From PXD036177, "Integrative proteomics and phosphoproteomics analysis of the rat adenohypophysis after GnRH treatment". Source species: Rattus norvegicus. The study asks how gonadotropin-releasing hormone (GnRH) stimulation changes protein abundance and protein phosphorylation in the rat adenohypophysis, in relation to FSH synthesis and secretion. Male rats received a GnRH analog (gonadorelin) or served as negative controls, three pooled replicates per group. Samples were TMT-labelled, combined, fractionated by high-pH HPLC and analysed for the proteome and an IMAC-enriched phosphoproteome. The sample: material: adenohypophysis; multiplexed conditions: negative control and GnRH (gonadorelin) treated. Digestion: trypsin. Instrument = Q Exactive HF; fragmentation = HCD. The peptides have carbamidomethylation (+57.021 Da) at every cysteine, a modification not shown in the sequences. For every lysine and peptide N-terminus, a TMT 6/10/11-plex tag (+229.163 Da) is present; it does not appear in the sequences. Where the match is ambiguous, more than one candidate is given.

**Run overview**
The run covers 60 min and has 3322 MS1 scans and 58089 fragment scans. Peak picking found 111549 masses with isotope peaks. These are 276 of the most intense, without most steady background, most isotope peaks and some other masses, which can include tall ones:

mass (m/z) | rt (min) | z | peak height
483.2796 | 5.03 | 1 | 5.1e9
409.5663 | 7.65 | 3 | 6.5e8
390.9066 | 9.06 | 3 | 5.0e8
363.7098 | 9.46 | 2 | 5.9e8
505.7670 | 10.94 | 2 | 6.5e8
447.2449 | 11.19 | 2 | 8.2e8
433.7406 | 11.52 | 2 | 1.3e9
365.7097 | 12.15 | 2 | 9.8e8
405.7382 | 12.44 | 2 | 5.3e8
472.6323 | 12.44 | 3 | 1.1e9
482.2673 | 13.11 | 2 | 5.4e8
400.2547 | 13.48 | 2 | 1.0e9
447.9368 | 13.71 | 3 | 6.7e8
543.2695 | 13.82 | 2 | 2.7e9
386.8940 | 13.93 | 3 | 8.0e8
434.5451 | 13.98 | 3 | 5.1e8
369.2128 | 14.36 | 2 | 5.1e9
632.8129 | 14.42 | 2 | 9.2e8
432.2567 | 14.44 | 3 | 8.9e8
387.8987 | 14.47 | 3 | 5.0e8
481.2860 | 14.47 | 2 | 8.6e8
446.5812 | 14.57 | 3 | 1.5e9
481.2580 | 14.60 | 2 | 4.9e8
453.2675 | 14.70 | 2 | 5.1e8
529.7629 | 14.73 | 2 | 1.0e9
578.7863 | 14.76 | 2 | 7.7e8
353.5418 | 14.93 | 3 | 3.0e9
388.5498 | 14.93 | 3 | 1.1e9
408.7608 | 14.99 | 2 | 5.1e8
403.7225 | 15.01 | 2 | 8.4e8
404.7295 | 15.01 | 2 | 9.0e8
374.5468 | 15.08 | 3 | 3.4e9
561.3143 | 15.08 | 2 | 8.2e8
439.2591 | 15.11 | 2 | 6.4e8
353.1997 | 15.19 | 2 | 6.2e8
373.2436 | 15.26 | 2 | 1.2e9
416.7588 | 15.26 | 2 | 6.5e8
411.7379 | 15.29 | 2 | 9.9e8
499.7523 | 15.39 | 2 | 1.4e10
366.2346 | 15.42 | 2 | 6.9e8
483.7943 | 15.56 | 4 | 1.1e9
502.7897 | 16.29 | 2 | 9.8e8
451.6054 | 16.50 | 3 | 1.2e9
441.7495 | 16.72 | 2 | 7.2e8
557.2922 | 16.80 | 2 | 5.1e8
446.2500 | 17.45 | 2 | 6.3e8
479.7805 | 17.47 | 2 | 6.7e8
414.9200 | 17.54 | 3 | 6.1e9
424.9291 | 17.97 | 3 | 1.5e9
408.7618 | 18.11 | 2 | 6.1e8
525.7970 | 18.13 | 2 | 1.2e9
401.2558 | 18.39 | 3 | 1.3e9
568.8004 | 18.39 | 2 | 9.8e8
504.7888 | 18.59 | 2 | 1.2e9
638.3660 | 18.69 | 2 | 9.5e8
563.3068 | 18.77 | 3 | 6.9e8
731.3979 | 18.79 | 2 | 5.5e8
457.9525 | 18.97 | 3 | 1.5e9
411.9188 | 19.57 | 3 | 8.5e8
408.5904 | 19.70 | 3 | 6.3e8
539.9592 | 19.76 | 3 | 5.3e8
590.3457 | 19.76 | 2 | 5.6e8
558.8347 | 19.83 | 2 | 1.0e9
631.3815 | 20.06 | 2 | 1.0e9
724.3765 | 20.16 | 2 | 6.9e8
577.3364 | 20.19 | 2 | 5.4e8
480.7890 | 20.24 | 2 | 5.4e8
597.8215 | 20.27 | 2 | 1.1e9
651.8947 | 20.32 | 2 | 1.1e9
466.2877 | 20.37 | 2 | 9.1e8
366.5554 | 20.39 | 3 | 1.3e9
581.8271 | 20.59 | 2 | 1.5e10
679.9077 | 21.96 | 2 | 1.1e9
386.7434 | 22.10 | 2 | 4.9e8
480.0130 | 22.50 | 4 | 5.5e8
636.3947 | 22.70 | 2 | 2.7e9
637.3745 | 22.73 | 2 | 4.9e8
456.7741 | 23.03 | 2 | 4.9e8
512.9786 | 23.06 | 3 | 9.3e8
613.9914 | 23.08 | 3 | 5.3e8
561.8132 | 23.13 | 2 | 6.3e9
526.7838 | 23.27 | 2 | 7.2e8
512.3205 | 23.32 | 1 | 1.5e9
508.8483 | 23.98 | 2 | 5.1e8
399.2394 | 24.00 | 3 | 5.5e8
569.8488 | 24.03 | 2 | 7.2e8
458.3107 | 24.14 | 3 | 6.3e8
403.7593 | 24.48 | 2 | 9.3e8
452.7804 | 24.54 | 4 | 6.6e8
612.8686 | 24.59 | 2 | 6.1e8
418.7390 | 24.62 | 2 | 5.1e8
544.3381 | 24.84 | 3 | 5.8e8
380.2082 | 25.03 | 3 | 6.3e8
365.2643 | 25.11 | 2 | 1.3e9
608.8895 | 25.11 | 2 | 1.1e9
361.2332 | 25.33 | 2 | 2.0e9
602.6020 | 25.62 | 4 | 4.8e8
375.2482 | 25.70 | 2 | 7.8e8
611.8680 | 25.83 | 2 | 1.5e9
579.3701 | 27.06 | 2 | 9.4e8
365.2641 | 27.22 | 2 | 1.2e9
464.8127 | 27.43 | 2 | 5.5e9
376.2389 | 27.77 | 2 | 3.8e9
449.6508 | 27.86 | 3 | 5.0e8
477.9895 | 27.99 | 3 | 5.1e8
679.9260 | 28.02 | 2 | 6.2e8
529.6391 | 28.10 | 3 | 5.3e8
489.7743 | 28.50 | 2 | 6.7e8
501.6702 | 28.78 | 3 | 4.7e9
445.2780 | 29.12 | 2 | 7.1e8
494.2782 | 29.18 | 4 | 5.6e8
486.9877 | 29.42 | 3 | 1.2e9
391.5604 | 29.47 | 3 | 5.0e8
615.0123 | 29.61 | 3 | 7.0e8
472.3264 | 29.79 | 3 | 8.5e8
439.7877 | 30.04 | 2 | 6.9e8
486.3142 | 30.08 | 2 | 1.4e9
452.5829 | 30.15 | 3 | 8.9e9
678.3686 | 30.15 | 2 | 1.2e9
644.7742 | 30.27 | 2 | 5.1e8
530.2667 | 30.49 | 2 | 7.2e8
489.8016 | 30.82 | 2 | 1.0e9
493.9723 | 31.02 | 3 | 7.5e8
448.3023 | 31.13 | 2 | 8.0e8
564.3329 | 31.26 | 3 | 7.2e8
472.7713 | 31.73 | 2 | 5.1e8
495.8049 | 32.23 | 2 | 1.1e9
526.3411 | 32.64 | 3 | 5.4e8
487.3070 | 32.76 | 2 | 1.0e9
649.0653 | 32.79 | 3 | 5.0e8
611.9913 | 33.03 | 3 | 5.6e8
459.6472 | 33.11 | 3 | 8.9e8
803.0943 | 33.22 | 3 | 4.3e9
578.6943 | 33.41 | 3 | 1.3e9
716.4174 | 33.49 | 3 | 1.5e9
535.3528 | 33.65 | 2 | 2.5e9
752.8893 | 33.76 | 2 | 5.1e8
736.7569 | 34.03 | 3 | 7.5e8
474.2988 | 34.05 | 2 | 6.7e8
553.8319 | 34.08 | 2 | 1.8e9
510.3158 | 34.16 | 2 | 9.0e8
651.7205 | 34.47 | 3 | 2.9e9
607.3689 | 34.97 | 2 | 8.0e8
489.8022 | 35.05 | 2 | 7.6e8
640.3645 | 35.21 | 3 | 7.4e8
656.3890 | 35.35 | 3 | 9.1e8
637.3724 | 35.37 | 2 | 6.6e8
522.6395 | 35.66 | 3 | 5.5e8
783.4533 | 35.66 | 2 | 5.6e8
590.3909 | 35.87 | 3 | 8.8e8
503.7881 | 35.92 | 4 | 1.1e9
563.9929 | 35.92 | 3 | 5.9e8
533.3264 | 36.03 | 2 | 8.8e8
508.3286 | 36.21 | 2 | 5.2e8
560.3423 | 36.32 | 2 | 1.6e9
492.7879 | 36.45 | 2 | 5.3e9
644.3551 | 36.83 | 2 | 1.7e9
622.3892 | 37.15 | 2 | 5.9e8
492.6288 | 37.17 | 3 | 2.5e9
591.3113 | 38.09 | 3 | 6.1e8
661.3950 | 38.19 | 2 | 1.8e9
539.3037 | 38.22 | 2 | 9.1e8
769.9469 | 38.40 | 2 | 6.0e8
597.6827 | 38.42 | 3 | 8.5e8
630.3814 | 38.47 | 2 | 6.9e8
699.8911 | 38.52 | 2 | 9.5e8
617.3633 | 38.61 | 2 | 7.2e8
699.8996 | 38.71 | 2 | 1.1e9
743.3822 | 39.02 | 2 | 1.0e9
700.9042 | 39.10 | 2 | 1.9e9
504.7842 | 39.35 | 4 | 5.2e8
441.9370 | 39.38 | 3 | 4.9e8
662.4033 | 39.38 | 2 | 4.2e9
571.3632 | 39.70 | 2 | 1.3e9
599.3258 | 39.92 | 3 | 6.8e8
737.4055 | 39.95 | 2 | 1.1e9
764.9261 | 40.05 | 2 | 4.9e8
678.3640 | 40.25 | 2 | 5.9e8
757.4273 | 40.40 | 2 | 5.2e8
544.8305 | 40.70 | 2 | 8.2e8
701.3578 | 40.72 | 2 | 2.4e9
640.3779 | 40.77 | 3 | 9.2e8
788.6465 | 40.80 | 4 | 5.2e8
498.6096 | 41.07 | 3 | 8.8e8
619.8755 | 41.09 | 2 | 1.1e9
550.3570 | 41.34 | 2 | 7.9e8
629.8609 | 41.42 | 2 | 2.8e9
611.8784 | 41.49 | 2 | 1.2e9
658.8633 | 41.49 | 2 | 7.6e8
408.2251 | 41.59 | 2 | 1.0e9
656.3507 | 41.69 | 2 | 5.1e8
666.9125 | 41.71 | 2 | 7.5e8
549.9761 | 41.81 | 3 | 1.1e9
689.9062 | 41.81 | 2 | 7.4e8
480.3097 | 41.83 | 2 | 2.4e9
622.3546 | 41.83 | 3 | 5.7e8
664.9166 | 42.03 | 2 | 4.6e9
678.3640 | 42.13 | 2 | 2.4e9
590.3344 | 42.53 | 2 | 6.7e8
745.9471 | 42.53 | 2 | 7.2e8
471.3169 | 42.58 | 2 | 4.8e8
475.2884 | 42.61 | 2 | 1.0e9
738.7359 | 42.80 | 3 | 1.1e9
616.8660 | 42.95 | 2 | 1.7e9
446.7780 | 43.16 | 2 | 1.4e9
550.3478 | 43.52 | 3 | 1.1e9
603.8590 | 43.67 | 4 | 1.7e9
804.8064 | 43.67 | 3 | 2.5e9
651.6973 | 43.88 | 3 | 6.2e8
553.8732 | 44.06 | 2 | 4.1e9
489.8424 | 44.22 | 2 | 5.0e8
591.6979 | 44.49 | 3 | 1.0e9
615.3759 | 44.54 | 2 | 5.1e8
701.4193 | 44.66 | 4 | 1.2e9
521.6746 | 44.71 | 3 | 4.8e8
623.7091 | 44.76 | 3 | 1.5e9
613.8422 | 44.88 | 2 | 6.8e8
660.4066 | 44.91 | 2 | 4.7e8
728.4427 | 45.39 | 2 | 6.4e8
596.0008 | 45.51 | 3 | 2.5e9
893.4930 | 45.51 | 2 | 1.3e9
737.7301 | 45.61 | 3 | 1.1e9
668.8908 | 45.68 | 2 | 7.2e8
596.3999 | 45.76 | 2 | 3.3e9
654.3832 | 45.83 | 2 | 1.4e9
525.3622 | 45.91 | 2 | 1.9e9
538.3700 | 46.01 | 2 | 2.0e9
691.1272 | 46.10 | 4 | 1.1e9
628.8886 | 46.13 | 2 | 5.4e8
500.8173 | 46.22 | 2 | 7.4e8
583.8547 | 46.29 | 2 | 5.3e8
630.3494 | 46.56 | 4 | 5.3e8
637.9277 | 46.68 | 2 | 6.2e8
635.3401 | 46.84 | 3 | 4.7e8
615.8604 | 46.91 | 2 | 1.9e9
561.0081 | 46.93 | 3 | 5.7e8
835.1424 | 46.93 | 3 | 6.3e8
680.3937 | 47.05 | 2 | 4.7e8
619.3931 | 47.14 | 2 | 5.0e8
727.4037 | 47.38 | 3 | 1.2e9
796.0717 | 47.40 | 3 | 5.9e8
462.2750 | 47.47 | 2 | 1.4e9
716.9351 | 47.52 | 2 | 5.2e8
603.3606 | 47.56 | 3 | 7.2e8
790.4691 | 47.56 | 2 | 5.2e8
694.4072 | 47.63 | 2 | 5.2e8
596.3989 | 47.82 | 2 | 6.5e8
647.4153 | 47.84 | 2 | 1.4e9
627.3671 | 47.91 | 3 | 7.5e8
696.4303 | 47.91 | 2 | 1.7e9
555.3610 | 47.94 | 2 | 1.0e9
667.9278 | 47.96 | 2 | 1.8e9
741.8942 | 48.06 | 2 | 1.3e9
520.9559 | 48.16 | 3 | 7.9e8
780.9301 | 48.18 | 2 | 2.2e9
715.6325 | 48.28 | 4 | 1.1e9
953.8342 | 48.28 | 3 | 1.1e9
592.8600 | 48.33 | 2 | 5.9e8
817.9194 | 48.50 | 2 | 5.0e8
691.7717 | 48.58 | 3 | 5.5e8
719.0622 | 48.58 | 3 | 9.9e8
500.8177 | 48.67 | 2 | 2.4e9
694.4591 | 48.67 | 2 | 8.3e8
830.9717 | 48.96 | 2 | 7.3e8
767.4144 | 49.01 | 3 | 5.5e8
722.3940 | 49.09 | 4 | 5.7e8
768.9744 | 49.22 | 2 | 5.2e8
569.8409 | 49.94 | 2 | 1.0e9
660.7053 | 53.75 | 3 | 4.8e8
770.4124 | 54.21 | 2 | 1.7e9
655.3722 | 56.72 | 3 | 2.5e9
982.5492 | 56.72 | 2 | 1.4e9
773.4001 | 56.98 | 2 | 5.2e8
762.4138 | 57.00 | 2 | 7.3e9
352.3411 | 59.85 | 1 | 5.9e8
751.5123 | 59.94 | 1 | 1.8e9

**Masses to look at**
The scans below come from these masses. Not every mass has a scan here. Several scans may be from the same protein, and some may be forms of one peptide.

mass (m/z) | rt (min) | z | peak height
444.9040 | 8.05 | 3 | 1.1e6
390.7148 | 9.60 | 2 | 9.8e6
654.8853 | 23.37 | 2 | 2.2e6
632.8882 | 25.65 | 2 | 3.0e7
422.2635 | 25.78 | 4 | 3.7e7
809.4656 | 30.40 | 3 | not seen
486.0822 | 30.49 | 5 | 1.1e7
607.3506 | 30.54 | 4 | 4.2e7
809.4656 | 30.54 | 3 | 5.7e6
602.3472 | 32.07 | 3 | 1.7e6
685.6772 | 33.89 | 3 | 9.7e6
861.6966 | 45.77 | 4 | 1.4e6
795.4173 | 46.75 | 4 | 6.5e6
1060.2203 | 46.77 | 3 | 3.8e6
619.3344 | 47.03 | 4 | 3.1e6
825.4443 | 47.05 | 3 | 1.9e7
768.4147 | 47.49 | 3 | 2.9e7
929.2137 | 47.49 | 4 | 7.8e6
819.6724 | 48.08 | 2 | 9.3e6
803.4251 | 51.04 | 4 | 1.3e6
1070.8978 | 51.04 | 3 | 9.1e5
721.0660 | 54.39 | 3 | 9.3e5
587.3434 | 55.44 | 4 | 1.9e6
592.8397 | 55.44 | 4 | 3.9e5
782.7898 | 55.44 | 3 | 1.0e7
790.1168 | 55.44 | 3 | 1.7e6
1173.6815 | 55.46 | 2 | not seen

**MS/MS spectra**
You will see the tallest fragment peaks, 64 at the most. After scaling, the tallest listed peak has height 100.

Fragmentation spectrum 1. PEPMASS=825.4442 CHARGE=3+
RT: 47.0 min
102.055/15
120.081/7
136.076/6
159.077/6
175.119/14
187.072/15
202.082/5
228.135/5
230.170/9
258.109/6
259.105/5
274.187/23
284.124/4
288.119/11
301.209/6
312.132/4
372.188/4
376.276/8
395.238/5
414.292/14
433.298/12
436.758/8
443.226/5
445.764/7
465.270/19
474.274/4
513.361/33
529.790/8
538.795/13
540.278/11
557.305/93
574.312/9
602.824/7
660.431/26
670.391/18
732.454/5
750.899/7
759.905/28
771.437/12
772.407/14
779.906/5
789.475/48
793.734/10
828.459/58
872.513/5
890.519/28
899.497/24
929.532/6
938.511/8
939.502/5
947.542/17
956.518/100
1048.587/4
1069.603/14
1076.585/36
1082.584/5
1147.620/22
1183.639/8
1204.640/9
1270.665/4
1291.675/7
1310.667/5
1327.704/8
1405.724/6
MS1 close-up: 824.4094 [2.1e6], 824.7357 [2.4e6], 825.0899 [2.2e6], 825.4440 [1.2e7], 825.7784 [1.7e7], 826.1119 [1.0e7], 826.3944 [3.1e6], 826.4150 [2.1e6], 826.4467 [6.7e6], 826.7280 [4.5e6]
Likeliest peptide: AIVFETGEAGSNLGAGTLPGEVR
Confidence in the match: 99%
Close rivals: none
From: Microtubule-associated protein 1A (Map1a, P34926)
Interpreted peaks: y1 175.119, y2 274.187, y5 557.305, y6 670.391, y7 771.437, y8 828.459, y9 899.497, y10 956.518, y11 1069.603, y12 1183.639, y14 1327.704, b1 301.209, b2 414.292, b3 513.361, b4 660.431, b5 789.475, b6 890.519, b7 947.542, b8 1076.585, b9 1147.620, b10 1204.640, b11 1291.675, b12 1405.724, y4-NH3 443.226, y5-NH3 540.278, y10-H2O 938.511, y14-NH3 1310.667, b6-H2O 872.513, b7-H2O 929.532, a8 1048.587, internal TG 159.077, internal GE 187.072, internal SN 202.082, internal NL 228.135, internal GEA 258.109, internal GSN 259.105, internal PGE 284.124, internal ETG 288.119, internal GSNL 372.188, immonium E 102.055, immonium F 120.081, tag ion 230.170

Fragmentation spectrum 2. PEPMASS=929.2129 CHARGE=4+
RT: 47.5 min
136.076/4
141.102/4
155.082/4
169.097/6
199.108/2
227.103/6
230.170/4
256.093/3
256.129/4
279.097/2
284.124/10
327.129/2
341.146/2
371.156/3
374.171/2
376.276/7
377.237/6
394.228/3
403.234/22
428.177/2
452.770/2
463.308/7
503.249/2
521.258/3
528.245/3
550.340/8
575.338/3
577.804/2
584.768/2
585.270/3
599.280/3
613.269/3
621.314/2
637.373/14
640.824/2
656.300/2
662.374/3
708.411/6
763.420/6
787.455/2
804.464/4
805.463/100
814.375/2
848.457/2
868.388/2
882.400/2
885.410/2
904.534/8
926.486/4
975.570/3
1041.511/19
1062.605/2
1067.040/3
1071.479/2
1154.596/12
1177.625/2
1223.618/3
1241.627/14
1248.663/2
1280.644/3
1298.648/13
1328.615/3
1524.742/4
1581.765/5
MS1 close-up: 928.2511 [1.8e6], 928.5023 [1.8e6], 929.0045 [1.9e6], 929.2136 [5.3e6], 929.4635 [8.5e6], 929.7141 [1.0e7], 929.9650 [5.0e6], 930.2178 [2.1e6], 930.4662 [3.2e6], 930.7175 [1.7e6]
Likeliest peptide: FPTSTYDLSGPEGPGPFEASQAADSAVPASSSK
Confidence in the match: 99%
Close rivals: none
From: Microtubule-associated protein 1A (Map1a, P34926)
Interpreted peaks: y1 376.276, y2 463.308, y3 550.340, y4 637.373, y5 708.411, y6 805.463, y6(2+) 403.234, y7 904.534, y7(2+) 452.770, y8 975.570, y9 1062.605, y10 1177.625, y11 1248.663, y20(2+) 1067.040, b1 377.237, b3 575.338, b4 662.374, b5 763.420, b6 926.486, b7 1041.511, b8 1154.596, b9 1241.627, b10 1298.648, b12 1524.742, b13 1581.765, y6-H2O 787.455, y6-H2O(2+) 394.228, b9-H2O 1223.618, internal PA-CO 141.102, internal GP 155.082, internal PA 169.097, internal PT 199.108, internal PE 227.103, internal PAS 256.129, internal YD 279.097, internal GPE 284.124, internal GPEG 341.146, internal SGPE 371.156, internal PFE 374.171, internal PGPFE 528.245, internal PGPFEA 599.280, immonium Y 136.076, tag ion 230.170

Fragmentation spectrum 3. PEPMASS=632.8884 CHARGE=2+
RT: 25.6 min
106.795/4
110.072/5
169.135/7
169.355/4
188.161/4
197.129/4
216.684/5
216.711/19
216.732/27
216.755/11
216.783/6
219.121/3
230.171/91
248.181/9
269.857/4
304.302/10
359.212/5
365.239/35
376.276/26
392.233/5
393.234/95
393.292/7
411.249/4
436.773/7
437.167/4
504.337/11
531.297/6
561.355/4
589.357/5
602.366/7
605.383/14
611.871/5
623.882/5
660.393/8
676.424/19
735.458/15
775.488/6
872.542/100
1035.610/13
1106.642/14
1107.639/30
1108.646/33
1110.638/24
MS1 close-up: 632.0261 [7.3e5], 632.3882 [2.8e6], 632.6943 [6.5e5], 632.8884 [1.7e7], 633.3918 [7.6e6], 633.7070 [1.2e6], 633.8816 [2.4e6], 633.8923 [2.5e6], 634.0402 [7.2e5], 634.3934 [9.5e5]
Likeliest peptide: YPVATQK
Confidence in the match: 99%
Close rivals: none
From: Microtubule-associated protein 1A (Map1a, P34926)
Interpreted peaks: y1 376.276, y2 504.337, y3 605.383, y4 676.424, y5 775.488, y6 872.542, y6(2+) 436.773, b1 393.234, b3 589.357, b4 660.393, a1 365.239, a3 561.355, prec-H2O(2+) 623.882, internal PV-CO 169.135, internal PV 197.129, tag ion 230.171

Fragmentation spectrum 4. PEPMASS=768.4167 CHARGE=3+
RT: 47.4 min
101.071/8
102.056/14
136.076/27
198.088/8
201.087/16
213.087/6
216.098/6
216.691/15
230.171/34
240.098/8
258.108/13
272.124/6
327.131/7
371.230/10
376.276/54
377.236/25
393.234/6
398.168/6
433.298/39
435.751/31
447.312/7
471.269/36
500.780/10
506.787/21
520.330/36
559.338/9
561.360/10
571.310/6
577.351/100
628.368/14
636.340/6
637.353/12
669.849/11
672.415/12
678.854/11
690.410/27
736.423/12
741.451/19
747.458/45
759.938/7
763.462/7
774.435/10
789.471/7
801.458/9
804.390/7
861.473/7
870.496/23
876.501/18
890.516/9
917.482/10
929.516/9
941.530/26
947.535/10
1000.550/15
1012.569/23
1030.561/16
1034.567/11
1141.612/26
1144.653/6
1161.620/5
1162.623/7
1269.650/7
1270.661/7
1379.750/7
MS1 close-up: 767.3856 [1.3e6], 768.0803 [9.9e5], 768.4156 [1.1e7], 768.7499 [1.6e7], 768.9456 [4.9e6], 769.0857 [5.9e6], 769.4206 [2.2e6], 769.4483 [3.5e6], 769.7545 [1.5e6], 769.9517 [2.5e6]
Likeliest peptide: FPPGLEAAEQSAEGLGSGK
Confidence in the match: 99%
Close rivals: none
From: Microtubule-associated protein 1A (Map1a, P34926)
Interpreted peaks: y1 376.276, y2 433.298, y3 520.330, y4 577.351, y6 747.458, y7 876.501, y8 947.535, y9 1034.567, y10 1162.623, b1 377.236, b4 628.368, b5 741.451, b6 870.496, b7 941.530, b8 1012.569, b9 1141.612, y4-H2O 559.338, internal QS-H2O 198.088, internal EA 201.087, internal QS 216.098, internal EQ-H2O 240.098, internal EQ 258.108, internal EAA 272.124, immonium Q 101.071, immonium E 102.056, tag ion 230.171
Apparently also in the isolation window: YLGLSPWDK (2+), giving y4 774.435, y5 861.473, y8 1144.653, b8 1161.620

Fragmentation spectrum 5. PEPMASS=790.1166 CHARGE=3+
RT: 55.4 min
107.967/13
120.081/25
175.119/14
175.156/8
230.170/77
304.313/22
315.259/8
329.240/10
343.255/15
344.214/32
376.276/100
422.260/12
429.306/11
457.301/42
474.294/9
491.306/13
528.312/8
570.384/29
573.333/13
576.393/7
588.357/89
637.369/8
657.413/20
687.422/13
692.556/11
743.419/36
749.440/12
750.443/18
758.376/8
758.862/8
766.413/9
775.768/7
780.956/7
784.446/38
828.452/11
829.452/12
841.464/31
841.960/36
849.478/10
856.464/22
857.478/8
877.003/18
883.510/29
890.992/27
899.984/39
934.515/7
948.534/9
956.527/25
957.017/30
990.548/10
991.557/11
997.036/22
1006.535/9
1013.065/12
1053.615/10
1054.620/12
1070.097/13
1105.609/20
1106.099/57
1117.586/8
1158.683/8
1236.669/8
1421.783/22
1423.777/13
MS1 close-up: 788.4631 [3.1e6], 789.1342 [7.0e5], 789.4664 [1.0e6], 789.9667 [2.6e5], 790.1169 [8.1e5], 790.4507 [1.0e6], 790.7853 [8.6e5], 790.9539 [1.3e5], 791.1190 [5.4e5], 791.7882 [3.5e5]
Likeliest peptide: no reliable match

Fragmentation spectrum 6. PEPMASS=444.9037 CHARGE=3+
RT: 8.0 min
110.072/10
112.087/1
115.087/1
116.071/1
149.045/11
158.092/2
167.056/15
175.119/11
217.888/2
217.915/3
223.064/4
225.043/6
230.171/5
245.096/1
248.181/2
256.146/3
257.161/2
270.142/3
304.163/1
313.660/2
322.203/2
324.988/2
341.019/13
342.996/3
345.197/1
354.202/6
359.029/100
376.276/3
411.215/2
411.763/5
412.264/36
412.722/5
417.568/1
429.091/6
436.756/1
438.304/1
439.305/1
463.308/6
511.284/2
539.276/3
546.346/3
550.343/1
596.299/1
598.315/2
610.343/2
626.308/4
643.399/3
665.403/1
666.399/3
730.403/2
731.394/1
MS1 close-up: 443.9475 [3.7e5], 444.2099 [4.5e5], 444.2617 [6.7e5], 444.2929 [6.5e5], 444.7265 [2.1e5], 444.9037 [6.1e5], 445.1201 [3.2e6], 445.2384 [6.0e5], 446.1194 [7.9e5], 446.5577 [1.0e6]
Likeliest peptide: DGHSPM(ox)SK
Confidence in the match: 90%
Close rivals: none
From: Microtubule-associated protein 1A (Map1a, P34926)
Interpreted peaks: y1 376.276, y2 463.308, y3 610.343, y4(2+) 354.202, b1 345.197, b3 539.276, b3(2+) 270.142, b4 626.308, b4(2+) 313.660, y3-CH4SO 546.346, y4-CH4SO 643.399, y4-CH4SO(2+) 322.203, a3 511.284, a4 598.315, immonium H 110.072, tag ion 230.171

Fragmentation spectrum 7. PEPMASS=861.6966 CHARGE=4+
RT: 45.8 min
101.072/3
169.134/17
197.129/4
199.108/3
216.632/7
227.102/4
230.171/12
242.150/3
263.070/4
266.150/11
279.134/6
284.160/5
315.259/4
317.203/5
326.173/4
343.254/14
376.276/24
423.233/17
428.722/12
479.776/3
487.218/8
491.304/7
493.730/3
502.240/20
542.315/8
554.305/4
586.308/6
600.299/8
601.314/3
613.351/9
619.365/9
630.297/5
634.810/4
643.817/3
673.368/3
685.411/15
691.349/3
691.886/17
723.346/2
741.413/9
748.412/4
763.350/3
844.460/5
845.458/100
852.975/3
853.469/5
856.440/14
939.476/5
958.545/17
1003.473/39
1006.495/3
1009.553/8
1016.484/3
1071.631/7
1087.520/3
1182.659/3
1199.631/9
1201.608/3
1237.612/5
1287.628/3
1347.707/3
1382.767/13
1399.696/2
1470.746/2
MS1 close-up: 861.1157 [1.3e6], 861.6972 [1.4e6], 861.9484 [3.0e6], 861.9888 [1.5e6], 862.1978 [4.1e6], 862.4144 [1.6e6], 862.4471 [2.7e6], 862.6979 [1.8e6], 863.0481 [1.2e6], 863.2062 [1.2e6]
Likeliest peptide: SPQAQDM(ox)PVSIAGGQTGCTIQLLPEQDK
Confidence in the match: 99%
Close rivals: none
From: Microtubule-associated protein 1A (Map1a, P34926)
Interpreted peaks: y1 376.276, y2 491.304, y3 619.365, y4 748.412, y5 845.458, y5(2+) 423.233, y6 958.545, y6(2+) 479.776, y7 1071.631, b1 317.203, b3 542.315, b4 613.351, b5 741.413, b6 856.440, b7 1003.473, b12 1470.746, y8-NH3 1182.659, b7-CH4SO 939.476, internal PV-CO 169.134, internal PV 197.129, internal PE-CO 199.108, internal PE 227.102, internal IQ 242.150, internal DM(ox) 263.070, internal PVS-H2O 266.150, internal PVS 284.160, immonium Q 101.072, tag ion 230.171

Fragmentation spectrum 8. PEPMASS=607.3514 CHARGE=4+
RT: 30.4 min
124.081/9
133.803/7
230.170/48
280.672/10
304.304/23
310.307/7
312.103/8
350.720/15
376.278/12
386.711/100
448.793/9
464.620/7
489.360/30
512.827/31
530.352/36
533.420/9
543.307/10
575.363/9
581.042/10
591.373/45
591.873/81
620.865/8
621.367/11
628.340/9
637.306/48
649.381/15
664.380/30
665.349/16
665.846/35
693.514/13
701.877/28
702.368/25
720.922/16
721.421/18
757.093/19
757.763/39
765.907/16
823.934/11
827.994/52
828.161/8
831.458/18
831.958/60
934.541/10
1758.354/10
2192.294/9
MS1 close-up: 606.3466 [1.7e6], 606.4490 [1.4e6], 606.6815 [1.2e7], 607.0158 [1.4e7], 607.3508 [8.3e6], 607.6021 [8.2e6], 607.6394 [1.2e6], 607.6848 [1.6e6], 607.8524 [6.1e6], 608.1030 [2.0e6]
Likeliest peptide: SSRPDTLLSSEQPLRPGK
Confidence in the match: 99%
Close rivals: none
From: Microtubule-associated protein 1A (Map1a, P34926)
Interpreted peaks: y1 376.278, y3 530.352, y6(2+) 448.793, y7(2+) 512.827, y9(2+) 620.865, y10(2+) 664.380, y11(2+) 720.922, y13(2+) 827.994, b3(2+) 280.672, b5(2+) 386.711, b11(2+) 701.877, b12(2+) 765.907, b3-NH3 543.307, b10-H2O(2+) 628.340, tag ion 230.170, y9(2+) isotope 621.367, y11(2+) isotope 721.421

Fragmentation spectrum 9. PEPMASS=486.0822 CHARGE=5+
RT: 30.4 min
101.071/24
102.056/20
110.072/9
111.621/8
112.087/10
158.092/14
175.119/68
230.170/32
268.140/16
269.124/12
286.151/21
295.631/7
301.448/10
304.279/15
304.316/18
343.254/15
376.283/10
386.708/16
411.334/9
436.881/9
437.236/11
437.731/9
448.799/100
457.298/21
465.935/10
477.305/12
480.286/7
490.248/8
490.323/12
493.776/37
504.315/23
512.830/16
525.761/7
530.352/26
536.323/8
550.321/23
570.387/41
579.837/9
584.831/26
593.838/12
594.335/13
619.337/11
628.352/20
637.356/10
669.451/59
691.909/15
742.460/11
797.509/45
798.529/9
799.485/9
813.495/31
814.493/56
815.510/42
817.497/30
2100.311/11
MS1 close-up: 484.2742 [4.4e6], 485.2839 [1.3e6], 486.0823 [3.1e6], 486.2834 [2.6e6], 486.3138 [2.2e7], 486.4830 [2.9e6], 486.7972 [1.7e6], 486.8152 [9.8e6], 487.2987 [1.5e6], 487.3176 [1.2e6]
The same neutral mass as scan 8, in a different charge state and at about the same time. Recurring here: that scan's b5(2+), y3, y6(2+) and y7(2+).
Likeliest peptide: SSRPDTLLSSEQPLRPGK
Confidence in the match: 99%
Close rivals: none
From: Microtubule-associated protein 1A (Map1a, P34926)
Interpreted peaks: y3 530.352, y6(2+) 448.799, y7(2+) 512.830, b5(2+) 386.708, b6(2+) 437.236, b7(2+) 493.776, b8(2+) 550.321, b9(2+) 593.838, b10(2+) 637.356, y7-NH3(2+) 504.315, b9-H2O(2+) 584.831, b10-H2O(2+) 628.352, immonium Q 101.071, immonium E 102.056, immonium R-NH3 112.087, tag ion 230.170, b9(2+) isotope 594.335

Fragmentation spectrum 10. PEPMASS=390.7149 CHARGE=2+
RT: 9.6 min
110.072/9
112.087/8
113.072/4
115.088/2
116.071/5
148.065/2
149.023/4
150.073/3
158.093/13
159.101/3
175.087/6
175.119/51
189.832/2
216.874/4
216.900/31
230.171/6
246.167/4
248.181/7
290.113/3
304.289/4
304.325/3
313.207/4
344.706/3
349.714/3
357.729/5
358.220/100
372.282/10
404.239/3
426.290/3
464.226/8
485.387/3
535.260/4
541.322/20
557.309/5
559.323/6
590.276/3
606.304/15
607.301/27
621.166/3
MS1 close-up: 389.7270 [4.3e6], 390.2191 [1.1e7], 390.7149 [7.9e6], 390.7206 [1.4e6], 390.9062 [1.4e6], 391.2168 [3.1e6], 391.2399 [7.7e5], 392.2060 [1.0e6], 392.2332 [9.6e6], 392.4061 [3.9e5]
Likeliest peptide: unassigned

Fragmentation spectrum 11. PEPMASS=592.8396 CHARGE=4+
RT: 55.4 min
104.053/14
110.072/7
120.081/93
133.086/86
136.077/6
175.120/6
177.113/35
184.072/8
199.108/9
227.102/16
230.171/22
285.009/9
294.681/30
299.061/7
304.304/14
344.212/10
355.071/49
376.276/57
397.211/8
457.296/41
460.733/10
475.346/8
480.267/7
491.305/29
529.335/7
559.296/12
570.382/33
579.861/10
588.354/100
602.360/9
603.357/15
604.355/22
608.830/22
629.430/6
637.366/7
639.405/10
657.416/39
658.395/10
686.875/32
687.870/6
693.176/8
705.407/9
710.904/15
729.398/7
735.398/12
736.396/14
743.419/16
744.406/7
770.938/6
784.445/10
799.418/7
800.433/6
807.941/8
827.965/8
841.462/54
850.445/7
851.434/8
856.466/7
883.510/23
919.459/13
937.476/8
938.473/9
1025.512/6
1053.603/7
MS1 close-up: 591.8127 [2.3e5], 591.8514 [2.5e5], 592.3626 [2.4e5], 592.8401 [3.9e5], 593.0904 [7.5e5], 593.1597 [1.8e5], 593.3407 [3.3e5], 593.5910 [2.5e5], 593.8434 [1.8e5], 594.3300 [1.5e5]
Likeliest peptide: unassigned

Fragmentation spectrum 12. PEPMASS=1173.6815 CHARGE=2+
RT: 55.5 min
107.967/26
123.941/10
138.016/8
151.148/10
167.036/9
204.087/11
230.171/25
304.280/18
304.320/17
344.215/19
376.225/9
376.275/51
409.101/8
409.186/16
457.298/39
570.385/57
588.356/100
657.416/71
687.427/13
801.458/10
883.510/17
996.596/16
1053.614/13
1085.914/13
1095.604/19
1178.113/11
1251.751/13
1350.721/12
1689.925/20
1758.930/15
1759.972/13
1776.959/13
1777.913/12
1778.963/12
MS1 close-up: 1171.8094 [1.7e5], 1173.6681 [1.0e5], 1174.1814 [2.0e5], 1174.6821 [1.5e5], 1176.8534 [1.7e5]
Likeliest peptide: NLISPELGVVFFNVPDK
Confidence in the match: 99%
Close rivals: none
From: Microtubule-associated protein 1A (Map1a, P34926)
Interpreted peaks: y1 376.275, y3 588.356, y4 687.427, y5 801.458, y7 1095.604, y13 1689.925, y14 1776.959, b1 344.215, b2 457.298, b3 570.385, b4 657.416, b6 883.510, b7 996.596, b8 1053.614, b10 1251.751, y14-H2O 1758.930, y14-NH3 1759.972, internal FFN 409.186, tag ion 230.171

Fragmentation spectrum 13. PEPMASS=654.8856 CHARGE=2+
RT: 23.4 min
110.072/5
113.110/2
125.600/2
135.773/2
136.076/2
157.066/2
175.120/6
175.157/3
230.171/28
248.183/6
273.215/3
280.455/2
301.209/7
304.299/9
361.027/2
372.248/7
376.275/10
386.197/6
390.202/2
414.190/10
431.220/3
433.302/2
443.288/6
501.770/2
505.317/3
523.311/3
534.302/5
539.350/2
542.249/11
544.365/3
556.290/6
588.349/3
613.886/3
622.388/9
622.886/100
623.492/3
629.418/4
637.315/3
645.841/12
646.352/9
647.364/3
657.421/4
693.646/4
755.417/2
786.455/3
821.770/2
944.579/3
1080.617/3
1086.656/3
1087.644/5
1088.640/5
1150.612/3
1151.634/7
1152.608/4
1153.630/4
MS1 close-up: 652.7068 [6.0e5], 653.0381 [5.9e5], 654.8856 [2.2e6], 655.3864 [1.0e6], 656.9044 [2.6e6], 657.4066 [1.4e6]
Likeliest peptide: AAATIEM(ox)K
Confidence in the match: 90%
Close rivals: none
From: Peptidylprolyl isomerase domain and WD repeat-containing protein 1 (Ppwd1, A6I5F6)
Interpreted peaks: y1 376.275, y2 523.311, b1 301.209, b2 372.248, b3 443.288, b5 657.421, b6 786.455, a1 273.215, prec-CH4SO(2+) 622.886, tag ion 230.171

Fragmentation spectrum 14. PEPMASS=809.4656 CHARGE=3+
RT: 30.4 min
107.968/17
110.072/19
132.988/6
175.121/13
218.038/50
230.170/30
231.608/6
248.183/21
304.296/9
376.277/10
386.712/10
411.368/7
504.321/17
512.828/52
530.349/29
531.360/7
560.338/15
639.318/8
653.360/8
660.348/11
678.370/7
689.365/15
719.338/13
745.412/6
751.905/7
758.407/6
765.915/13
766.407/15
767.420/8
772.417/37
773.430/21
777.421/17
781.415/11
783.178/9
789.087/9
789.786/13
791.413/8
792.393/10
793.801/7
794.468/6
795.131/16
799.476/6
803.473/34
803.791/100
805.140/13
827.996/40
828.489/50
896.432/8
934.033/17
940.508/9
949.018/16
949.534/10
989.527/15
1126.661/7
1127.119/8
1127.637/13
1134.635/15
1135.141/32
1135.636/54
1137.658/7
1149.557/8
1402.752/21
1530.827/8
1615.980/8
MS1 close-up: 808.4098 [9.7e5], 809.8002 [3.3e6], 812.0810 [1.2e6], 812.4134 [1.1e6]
Same neutral mass as scan 9, at another charge and at about the same time. Shared peaks include that scan's b5(2+), y3 and y7(2+).
Likeliest peptide: SSRPDTLLSSEQPLRPGK
Confidence in the match: 90%
Close rivals: none
From: Microtubule-associated protein 1A (Map1a, P34926)
Interpreted peaks: y1 376.277, y3 530.349, y7(2+) 512.828, y13(2+) 827.996, y15(2+) 934.033, b3 560.338, b5 772.417, b5(2+) 386.712, b11 1402.752, b12(2+) 765.915, b15(2+) 949.018, y7-NH3(2+) 504.321, b15-NH3(2+) 940.508, prec-H2O(3+) 803.473, prec-NH3(3+) 803.791, tag ion 230.170

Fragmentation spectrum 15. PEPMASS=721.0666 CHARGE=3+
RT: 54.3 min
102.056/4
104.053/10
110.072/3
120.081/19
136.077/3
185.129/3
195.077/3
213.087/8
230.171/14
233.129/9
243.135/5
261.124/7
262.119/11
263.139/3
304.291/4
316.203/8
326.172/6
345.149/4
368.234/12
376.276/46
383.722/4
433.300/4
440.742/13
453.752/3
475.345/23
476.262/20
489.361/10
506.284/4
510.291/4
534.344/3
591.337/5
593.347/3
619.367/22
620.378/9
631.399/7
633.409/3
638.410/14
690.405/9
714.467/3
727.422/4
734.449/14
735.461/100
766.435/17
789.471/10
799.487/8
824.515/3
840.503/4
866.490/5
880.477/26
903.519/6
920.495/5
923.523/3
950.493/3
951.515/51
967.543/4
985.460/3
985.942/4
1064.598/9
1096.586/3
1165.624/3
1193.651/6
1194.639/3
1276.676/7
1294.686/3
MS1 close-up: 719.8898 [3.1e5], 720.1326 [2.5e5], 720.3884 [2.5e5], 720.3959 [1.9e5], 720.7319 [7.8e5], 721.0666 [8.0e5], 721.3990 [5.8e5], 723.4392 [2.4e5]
Likeliest peptide: VFDVVNFDM(ox)INMLK as its M+2 isotope
Confidence in the match: 90%
Close rivals: none
From: Peptidylprolyl isomerase domain and WD repeat-containing protein 1 (Ppwd1, A6I5F6)
Interpreted peaks: y1 376.276, y2 489.361, y4 734.449, b3 591.337, b4 690.405, b5 789.471, b6 903.519, b8 1165.624, immonium M 104.053, immonium F 120.081, tag ion 230.171

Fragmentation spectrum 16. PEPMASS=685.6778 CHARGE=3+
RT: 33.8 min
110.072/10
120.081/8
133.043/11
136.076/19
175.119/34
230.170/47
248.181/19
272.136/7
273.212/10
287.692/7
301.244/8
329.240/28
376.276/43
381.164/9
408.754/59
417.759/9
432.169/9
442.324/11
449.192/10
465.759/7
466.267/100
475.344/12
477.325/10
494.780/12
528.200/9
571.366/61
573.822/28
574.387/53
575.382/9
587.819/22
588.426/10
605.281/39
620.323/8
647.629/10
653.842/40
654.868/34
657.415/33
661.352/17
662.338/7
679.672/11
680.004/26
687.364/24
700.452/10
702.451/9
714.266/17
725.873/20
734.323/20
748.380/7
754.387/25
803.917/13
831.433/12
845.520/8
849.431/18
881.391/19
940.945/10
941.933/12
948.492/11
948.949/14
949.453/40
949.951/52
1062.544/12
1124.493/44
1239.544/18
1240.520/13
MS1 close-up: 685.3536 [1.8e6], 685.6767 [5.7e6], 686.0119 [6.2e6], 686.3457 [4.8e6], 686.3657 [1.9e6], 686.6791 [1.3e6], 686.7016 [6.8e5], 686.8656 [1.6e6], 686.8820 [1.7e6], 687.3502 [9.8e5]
Likeliest peptide: KNDDGWFEGVCNR
Confidence in the match: 99%
Close rivals: none
From: Abl interactor 1 (Abi1, Q9QZM5)
Interpreted peaks: y1 175.119, y3 449.192, y5 605.281, y6 734.323, y7 881.391, y9 1124.493, b3(2+) 408.754, b4(2+) 466.267, b5(2+) 494.780, b6(2+) 587.819, b7(2+) 661.352, b8(2+) 725.873, b9(2+) 754.387, b10(2+) 803.917, b12(2+) 940.945, y2-NH3 272.136, y3-NH3 432.169, prec-H2O(3+) 679.672, prec-NH3(3+) 680.004, immonium F 120.081, immonium C(cam) 133.043, tag ion 230.170

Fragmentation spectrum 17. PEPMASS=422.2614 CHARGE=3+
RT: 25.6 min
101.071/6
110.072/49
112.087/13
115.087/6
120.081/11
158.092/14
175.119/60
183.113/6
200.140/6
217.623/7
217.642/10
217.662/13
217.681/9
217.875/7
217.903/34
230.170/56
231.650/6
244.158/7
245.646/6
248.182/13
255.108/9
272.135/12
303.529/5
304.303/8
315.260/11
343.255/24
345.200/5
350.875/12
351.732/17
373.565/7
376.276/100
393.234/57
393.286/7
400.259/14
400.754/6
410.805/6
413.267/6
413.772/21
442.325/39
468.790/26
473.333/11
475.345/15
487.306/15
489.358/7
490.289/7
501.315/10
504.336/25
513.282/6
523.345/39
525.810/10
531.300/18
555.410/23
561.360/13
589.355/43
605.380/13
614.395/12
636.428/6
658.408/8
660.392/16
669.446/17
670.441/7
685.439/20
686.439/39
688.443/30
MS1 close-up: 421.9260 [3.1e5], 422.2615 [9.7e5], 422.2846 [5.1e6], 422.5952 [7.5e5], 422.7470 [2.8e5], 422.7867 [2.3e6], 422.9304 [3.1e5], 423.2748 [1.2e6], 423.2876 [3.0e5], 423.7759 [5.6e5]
The same neutral mass as scan 3, at another charge and at about the same time. Recurring here: scan 3's b1, b3, b4, y1, y2 and y3.
Likeliest peptide: YPVATQK
Confidence in the match: 99%
Close rivals: none
From: Microtubule-associated protein 1A (Map1a, P34926)
Interpreted peaks: y1 376.276, y2 504.336, y3 605.380, b1 393.234, b2 490.289, b3 589.355, b4 660.392, y2-NH3 487.306, y2-NH3(2+) 244.158, y4-H2O 658.408, a3 561.360, immonium Q 101.071, tag ion 230.170

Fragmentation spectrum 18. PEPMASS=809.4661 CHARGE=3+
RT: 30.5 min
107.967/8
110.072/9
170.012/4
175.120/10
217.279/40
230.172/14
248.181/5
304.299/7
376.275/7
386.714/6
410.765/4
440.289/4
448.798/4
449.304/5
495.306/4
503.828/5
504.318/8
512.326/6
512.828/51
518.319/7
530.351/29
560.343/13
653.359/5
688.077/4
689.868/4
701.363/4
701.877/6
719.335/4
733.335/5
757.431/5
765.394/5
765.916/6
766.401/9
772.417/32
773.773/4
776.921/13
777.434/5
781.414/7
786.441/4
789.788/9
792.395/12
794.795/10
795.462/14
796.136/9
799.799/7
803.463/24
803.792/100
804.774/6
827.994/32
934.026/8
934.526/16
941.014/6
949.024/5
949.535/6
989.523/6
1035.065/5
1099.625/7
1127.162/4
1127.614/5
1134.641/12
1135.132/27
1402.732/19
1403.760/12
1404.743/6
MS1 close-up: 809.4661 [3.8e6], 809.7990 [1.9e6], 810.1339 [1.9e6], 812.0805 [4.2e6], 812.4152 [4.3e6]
Same neutral mass as scan 8, in a different charge state and at about the same time. Recurring here: scan 8's b5(2+), b11(2+), b12(2+), y1, y3, y6(2+), y7(2+) and y13(2+).
Likeliest peptide: SSRPDTLLSSEQPLRPGK
Confidence in the match: 90%
Close rivals: none
From: Microtubule-associated protein 1A (Map1a, P34926)
Interpreted peaks: y1 376.275, y3 530.351, y6(2+) 448.798, y7(2+) 512.828, y13(2+) 827.994, y15(2+) 934.026, b3 560.343, b5 772.417, b5(2+) 386.714, b8 1099.625, b11 1402.732, b11(2+) 701.877, b12(2+) 765.916, b15(2+) 949.024, y6-NH3(2+) 440.289, y7-NH3(2+) 504.318, prec-H2O(3+) 803.463, prec-NH3(3+) 803.792, internal QPLR 495.306, tag ion 230.172, y15(2+) isotope 934.526

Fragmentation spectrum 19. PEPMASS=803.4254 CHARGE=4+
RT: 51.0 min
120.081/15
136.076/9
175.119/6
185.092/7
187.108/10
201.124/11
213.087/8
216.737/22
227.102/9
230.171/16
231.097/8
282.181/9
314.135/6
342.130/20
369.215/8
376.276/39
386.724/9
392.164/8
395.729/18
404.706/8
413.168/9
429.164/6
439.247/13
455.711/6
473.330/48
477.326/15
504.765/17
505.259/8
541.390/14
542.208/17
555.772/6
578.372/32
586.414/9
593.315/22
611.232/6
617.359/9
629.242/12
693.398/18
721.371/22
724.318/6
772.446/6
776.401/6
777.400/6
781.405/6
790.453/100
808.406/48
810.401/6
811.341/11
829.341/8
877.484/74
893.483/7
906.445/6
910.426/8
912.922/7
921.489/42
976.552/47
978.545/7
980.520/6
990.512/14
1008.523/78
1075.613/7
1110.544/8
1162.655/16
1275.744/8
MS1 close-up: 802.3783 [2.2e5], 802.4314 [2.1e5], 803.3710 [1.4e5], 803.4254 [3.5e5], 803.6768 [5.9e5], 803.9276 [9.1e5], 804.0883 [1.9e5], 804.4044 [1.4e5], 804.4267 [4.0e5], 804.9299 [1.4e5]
Likeliest peptide: FTDQSLSPEDAESLSVLSVVSPDTTK
Confidence in the match: 99%
Close rivals: none
From: Microtubule-associated protein 1A (Map1a, P34926)
Interpreted peaks: y1 376.276, y2 477.326, y3 578.372, y4 693.398, y5 790.453, y5(2+) 395.729, y6 877.484, y6(2+) 439.247, y7 976.552, y8 1075.613, y9 1162.655, y10 1275.744, b3 593.315, b4 721.371, b5 808.406, b6 921.489, b7 1008.523, y5-H2O 772.446, y5-H2O(2+) 386.724, y17-NH3(2+) 980.520, b7-H2O 990.512, internal SP 185.092, internal SV 187.108, internal SL 201.124, internal PD 213.087, internal PE 227.102, internal SPE 314.135, internal PED 342.130, internal PEDA 413.168, internal SPED 429.164, internal PEDAE 542.208, internal PEDAES 629.242, immonium F 120.081, tag ion 230.171

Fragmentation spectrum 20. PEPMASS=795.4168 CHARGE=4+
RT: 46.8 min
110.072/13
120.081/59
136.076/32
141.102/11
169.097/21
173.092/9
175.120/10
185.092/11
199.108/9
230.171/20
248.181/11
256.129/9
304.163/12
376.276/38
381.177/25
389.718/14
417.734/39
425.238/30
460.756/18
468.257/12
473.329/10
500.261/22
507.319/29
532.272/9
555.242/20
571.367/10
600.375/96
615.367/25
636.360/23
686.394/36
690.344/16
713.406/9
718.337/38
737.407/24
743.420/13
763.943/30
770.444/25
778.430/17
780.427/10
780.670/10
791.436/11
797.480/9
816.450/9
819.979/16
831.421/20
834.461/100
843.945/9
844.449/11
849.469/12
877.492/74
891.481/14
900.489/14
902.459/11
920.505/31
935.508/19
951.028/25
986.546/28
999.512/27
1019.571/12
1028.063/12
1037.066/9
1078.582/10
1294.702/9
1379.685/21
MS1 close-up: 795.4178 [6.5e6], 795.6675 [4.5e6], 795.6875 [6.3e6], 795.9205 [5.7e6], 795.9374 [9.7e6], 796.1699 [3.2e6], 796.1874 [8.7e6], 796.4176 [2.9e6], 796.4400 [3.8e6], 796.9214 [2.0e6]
Likeliest peptide: LSGQYAAVFGAPGHTLPPGEPALGEVEER
Confidence in the match: 99%
Close rivals: none
From: Microtubule-associated protein 1A (Map1a, P34926)
Interpreted peaks: y1 175.120, y2 304.163, y4 532.272, y6 718.337, y7 831.421, y8 902.459, y9 999.512, y9(2+) 500.261, y13 1379.685, y13(2+) 690.344, b4 615.367, b5 778.430, b6 849.469, b7 920.505, b8 1019.571, b11 1294.702, b15(2+) 843.945, b16(2+) 900.489, b16-H2O(2+) 891.481, internal PPGE 381.177, immonium H 110.072, immonium F 120.081, immonium Y 136.076, tag ion 230.171, b15(2+) isotope 844.449

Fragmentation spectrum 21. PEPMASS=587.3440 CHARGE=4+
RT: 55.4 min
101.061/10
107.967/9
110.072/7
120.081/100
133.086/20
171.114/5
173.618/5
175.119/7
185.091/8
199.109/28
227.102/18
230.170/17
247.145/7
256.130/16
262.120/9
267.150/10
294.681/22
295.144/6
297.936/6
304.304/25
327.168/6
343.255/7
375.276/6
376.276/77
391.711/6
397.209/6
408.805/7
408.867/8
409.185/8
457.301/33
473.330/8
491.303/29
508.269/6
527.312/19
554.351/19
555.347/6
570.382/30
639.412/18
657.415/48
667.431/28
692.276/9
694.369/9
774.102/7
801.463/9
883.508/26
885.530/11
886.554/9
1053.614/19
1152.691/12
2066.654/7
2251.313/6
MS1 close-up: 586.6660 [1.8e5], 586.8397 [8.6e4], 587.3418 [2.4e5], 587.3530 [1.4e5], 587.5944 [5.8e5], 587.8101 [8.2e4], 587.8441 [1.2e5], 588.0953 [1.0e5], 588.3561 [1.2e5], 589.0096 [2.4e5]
The same neutral mass as scan 12, at another charge and at about the same time. Recurring here: that scan's b2, b3, b4, b6, b8, y1 and y5.
Likeliest peptide: NLISPELGVVFFNVPDK
Confidence in the match: 98%
Close rivals: none
From: Microtubule-associated protein 1A (Map1a, P34926)
Interpreted peaks: y1 376.276, y2 491.303, y3(2+) 294.681, y5 801.463, b2 457.301, b3 570.382, b4 657.415, b6 883.508, b8 1053.614, b9 1152.691, internal LG 171.114, internal SP 185.091, internal PE-CO 199.109, internal PE 227.102, internal VF 247.145, internal FN 262.120, internal FF-CO 267.150, internal FF 295.144, internal PELG 397.209, internal FFN 409.185, immonium F 120.081, tag ion 230.170

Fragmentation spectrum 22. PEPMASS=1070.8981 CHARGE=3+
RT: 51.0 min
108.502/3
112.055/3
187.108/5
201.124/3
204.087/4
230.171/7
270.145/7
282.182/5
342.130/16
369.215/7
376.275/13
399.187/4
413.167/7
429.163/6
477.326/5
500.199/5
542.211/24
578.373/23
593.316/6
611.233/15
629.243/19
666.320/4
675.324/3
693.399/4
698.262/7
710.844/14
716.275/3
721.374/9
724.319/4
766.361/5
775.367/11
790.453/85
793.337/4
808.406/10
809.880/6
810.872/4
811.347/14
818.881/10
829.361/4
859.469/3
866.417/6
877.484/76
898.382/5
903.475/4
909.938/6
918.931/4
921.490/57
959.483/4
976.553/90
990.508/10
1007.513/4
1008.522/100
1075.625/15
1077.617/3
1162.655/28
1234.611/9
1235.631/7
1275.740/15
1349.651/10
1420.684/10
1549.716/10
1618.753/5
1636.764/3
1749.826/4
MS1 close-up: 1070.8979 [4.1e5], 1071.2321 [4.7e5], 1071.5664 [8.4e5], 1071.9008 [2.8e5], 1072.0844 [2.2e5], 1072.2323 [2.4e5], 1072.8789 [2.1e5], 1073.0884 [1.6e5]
The same neutral mass as scan 19, at another charge and at about the same time. Shared peaks include that scan's y3, y4, y5, y6, y7, y8, y9 and y10.
Likeliest peptide: FTDQSLSPEDAESLSVLSVVSPDTTK
Confidence in the match: 99%
Close rivals: none
From: Microtubule-associated protein 1A (Map1a, P34926)
Interpreted peaks: y1 376.275, y2 477.326, y3 578.373, y4 693.399, y5 790.453, y6 877.484, y7 976.553, y8 1075.625, y9 1162.655, y10 1275.740, b3 593.316, b4 721.374, b5 808.406, b6 921.490, b7 1008.522, b9 1234.611, b10 1349.651, b11 1420.684, b12 1549.716, b13 1636.764, y6-H2O 859.469, b6-H2O 903.475, b7-H2O 990.508, b13-H2O 1618.753, internal SV 187.108, internal SL 201.124, internal PED 342.130, internal VSPD 399.187, internal PEDA 413.167, internal SPED 429.163, internal PEDAE 542.211, internal PEDAES 629.243, tag ion 230.171

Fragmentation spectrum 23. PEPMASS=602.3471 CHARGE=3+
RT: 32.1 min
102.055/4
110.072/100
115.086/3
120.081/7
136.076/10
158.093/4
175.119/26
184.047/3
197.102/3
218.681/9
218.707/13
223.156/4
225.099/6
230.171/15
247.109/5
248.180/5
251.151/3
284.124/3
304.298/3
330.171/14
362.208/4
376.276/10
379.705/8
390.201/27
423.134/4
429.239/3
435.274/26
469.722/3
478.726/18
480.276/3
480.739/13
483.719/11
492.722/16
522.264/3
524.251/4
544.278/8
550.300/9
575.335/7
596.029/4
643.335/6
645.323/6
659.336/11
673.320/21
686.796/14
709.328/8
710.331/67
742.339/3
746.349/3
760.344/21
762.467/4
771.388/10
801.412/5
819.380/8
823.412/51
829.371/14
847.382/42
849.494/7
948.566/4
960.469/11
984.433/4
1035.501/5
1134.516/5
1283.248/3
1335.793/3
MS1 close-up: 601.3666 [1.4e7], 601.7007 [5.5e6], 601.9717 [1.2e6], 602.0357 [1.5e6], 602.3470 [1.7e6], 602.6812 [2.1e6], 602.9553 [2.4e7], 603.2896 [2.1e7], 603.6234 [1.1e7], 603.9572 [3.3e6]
Likeliest peptide: EYHVVVSGDTIK
Confidence in the match: 95%
Close rivals: none
From: Family with sequence similarity 135, member A (Fam135a, A0A8I5ZQV8)
Interpreted peaks: y1 376.276, y6 849.494, y7 948.566, b3 659.336, b3(2+) 330.171, b4(2+) 379.705, b5(2+) 429.239, immonium E 102.055, immonium H 110.072, immonium Y 136.076, tag ion 230.171
Apparently also in the isolation window: CPGESSHICDFIR (3+), giving y1 175.119, y3 435.274, b3 544.278, y4 550.300, b4 673.320, y5 710.331, y6 823.412, b6 847.382, y7 960.469

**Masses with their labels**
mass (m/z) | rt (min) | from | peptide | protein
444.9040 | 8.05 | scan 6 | DGHSPM(ox)SK | Map1a
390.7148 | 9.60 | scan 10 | unknown | -
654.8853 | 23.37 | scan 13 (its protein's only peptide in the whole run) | AAATIEM(ox)K | Ppwd1 (rests on one peptide)
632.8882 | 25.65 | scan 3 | YPVATQK | Map1a
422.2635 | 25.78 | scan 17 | YPVATQK | Map1a
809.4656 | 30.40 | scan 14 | SSRPDTLLSSEQPLRPGK | Map1a
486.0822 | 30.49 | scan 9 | SSRPDTLLSSEQPLRPGK | Map1a
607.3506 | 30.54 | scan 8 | SSRPDTLLSSEQPLRPGK | Map1a
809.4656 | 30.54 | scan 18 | SSRPDTLLSSEQPLRPGK | Map1a
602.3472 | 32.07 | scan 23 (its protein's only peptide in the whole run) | EYHVVVSGDTIK | Fam135a (rests on one peptide)
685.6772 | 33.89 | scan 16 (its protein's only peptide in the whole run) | KNDDGWFEGVCNR | Abi1 (rests on one peptide)
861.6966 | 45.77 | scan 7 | SPQAQDM(ox)PVSIAGGQTGCTIQLLPEQDK | Map1a
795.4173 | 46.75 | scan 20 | LSGQYAAVFGAPGHTLPPGEPALGEVEER | Map1a
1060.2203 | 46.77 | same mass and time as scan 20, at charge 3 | LSGQYAAVFGAPGHTLPPGEPALGEVEER | Map1a
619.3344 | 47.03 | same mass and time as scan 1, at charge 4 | AIVFETGEAGSNLGAGTLPGEVR | Map1a
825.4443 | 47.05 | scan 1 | AIVFETGEAGSNLGAGTLPGEVR | Map1a
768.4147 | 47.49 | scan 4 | FPPGLEAAEQSAEGLGSGK | Map1a
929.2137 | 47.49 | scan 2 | FPTSTYDLSGPEGPGPFEASQAADSAVPASSSK | Map1a
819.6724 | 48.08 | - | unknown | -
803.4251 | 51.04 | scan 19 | FTDQSLSPEDAESLSVLSVVSPDTTK | Map1a
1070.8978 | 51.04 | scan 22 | FTDQSLSPEDAESLSVLSVVSPDTTK | Map1a
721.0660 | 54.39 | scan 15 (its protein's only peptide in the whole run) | VFDVVNFDM(ox)INMLK as its M+2 isotope | Ppwd1 (rests on one peptide)
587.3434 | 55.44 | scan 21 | NLISPELGVVFFNVPDK | Map1a
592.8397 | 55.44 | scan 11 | unknown | -
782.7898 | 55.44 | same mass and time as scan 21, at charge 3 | NLISPELGVVFFNVPDK | Map1a
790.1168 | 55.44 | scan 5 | unknown | -
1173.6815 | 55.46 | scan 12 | NLISPELGVVFFNVPDK | Map1a

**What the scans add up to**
- Scans 1, 2, 3, 4, 6, 7, 8, 9, 12, 14, 17, 18, 19, 20, 21 and 22: 10 peptides of Microtubule-associated protein 1A (Map1a, P34926). These scans cover residues 126-142, 291-297, 766-798, 949-977, 1061-1111, 1128-1153, 2244-2262, 2375-2392 and 2632-2639 of its 2774 residues.
- Scans 13 and 15: 2 peptides of Peptidylprolyl isomerase domain and WD repeat-containing protein 1 (Ppwd1, A6I5F6). These scans cover residues 159-172 and 415-422 of its 646 residues.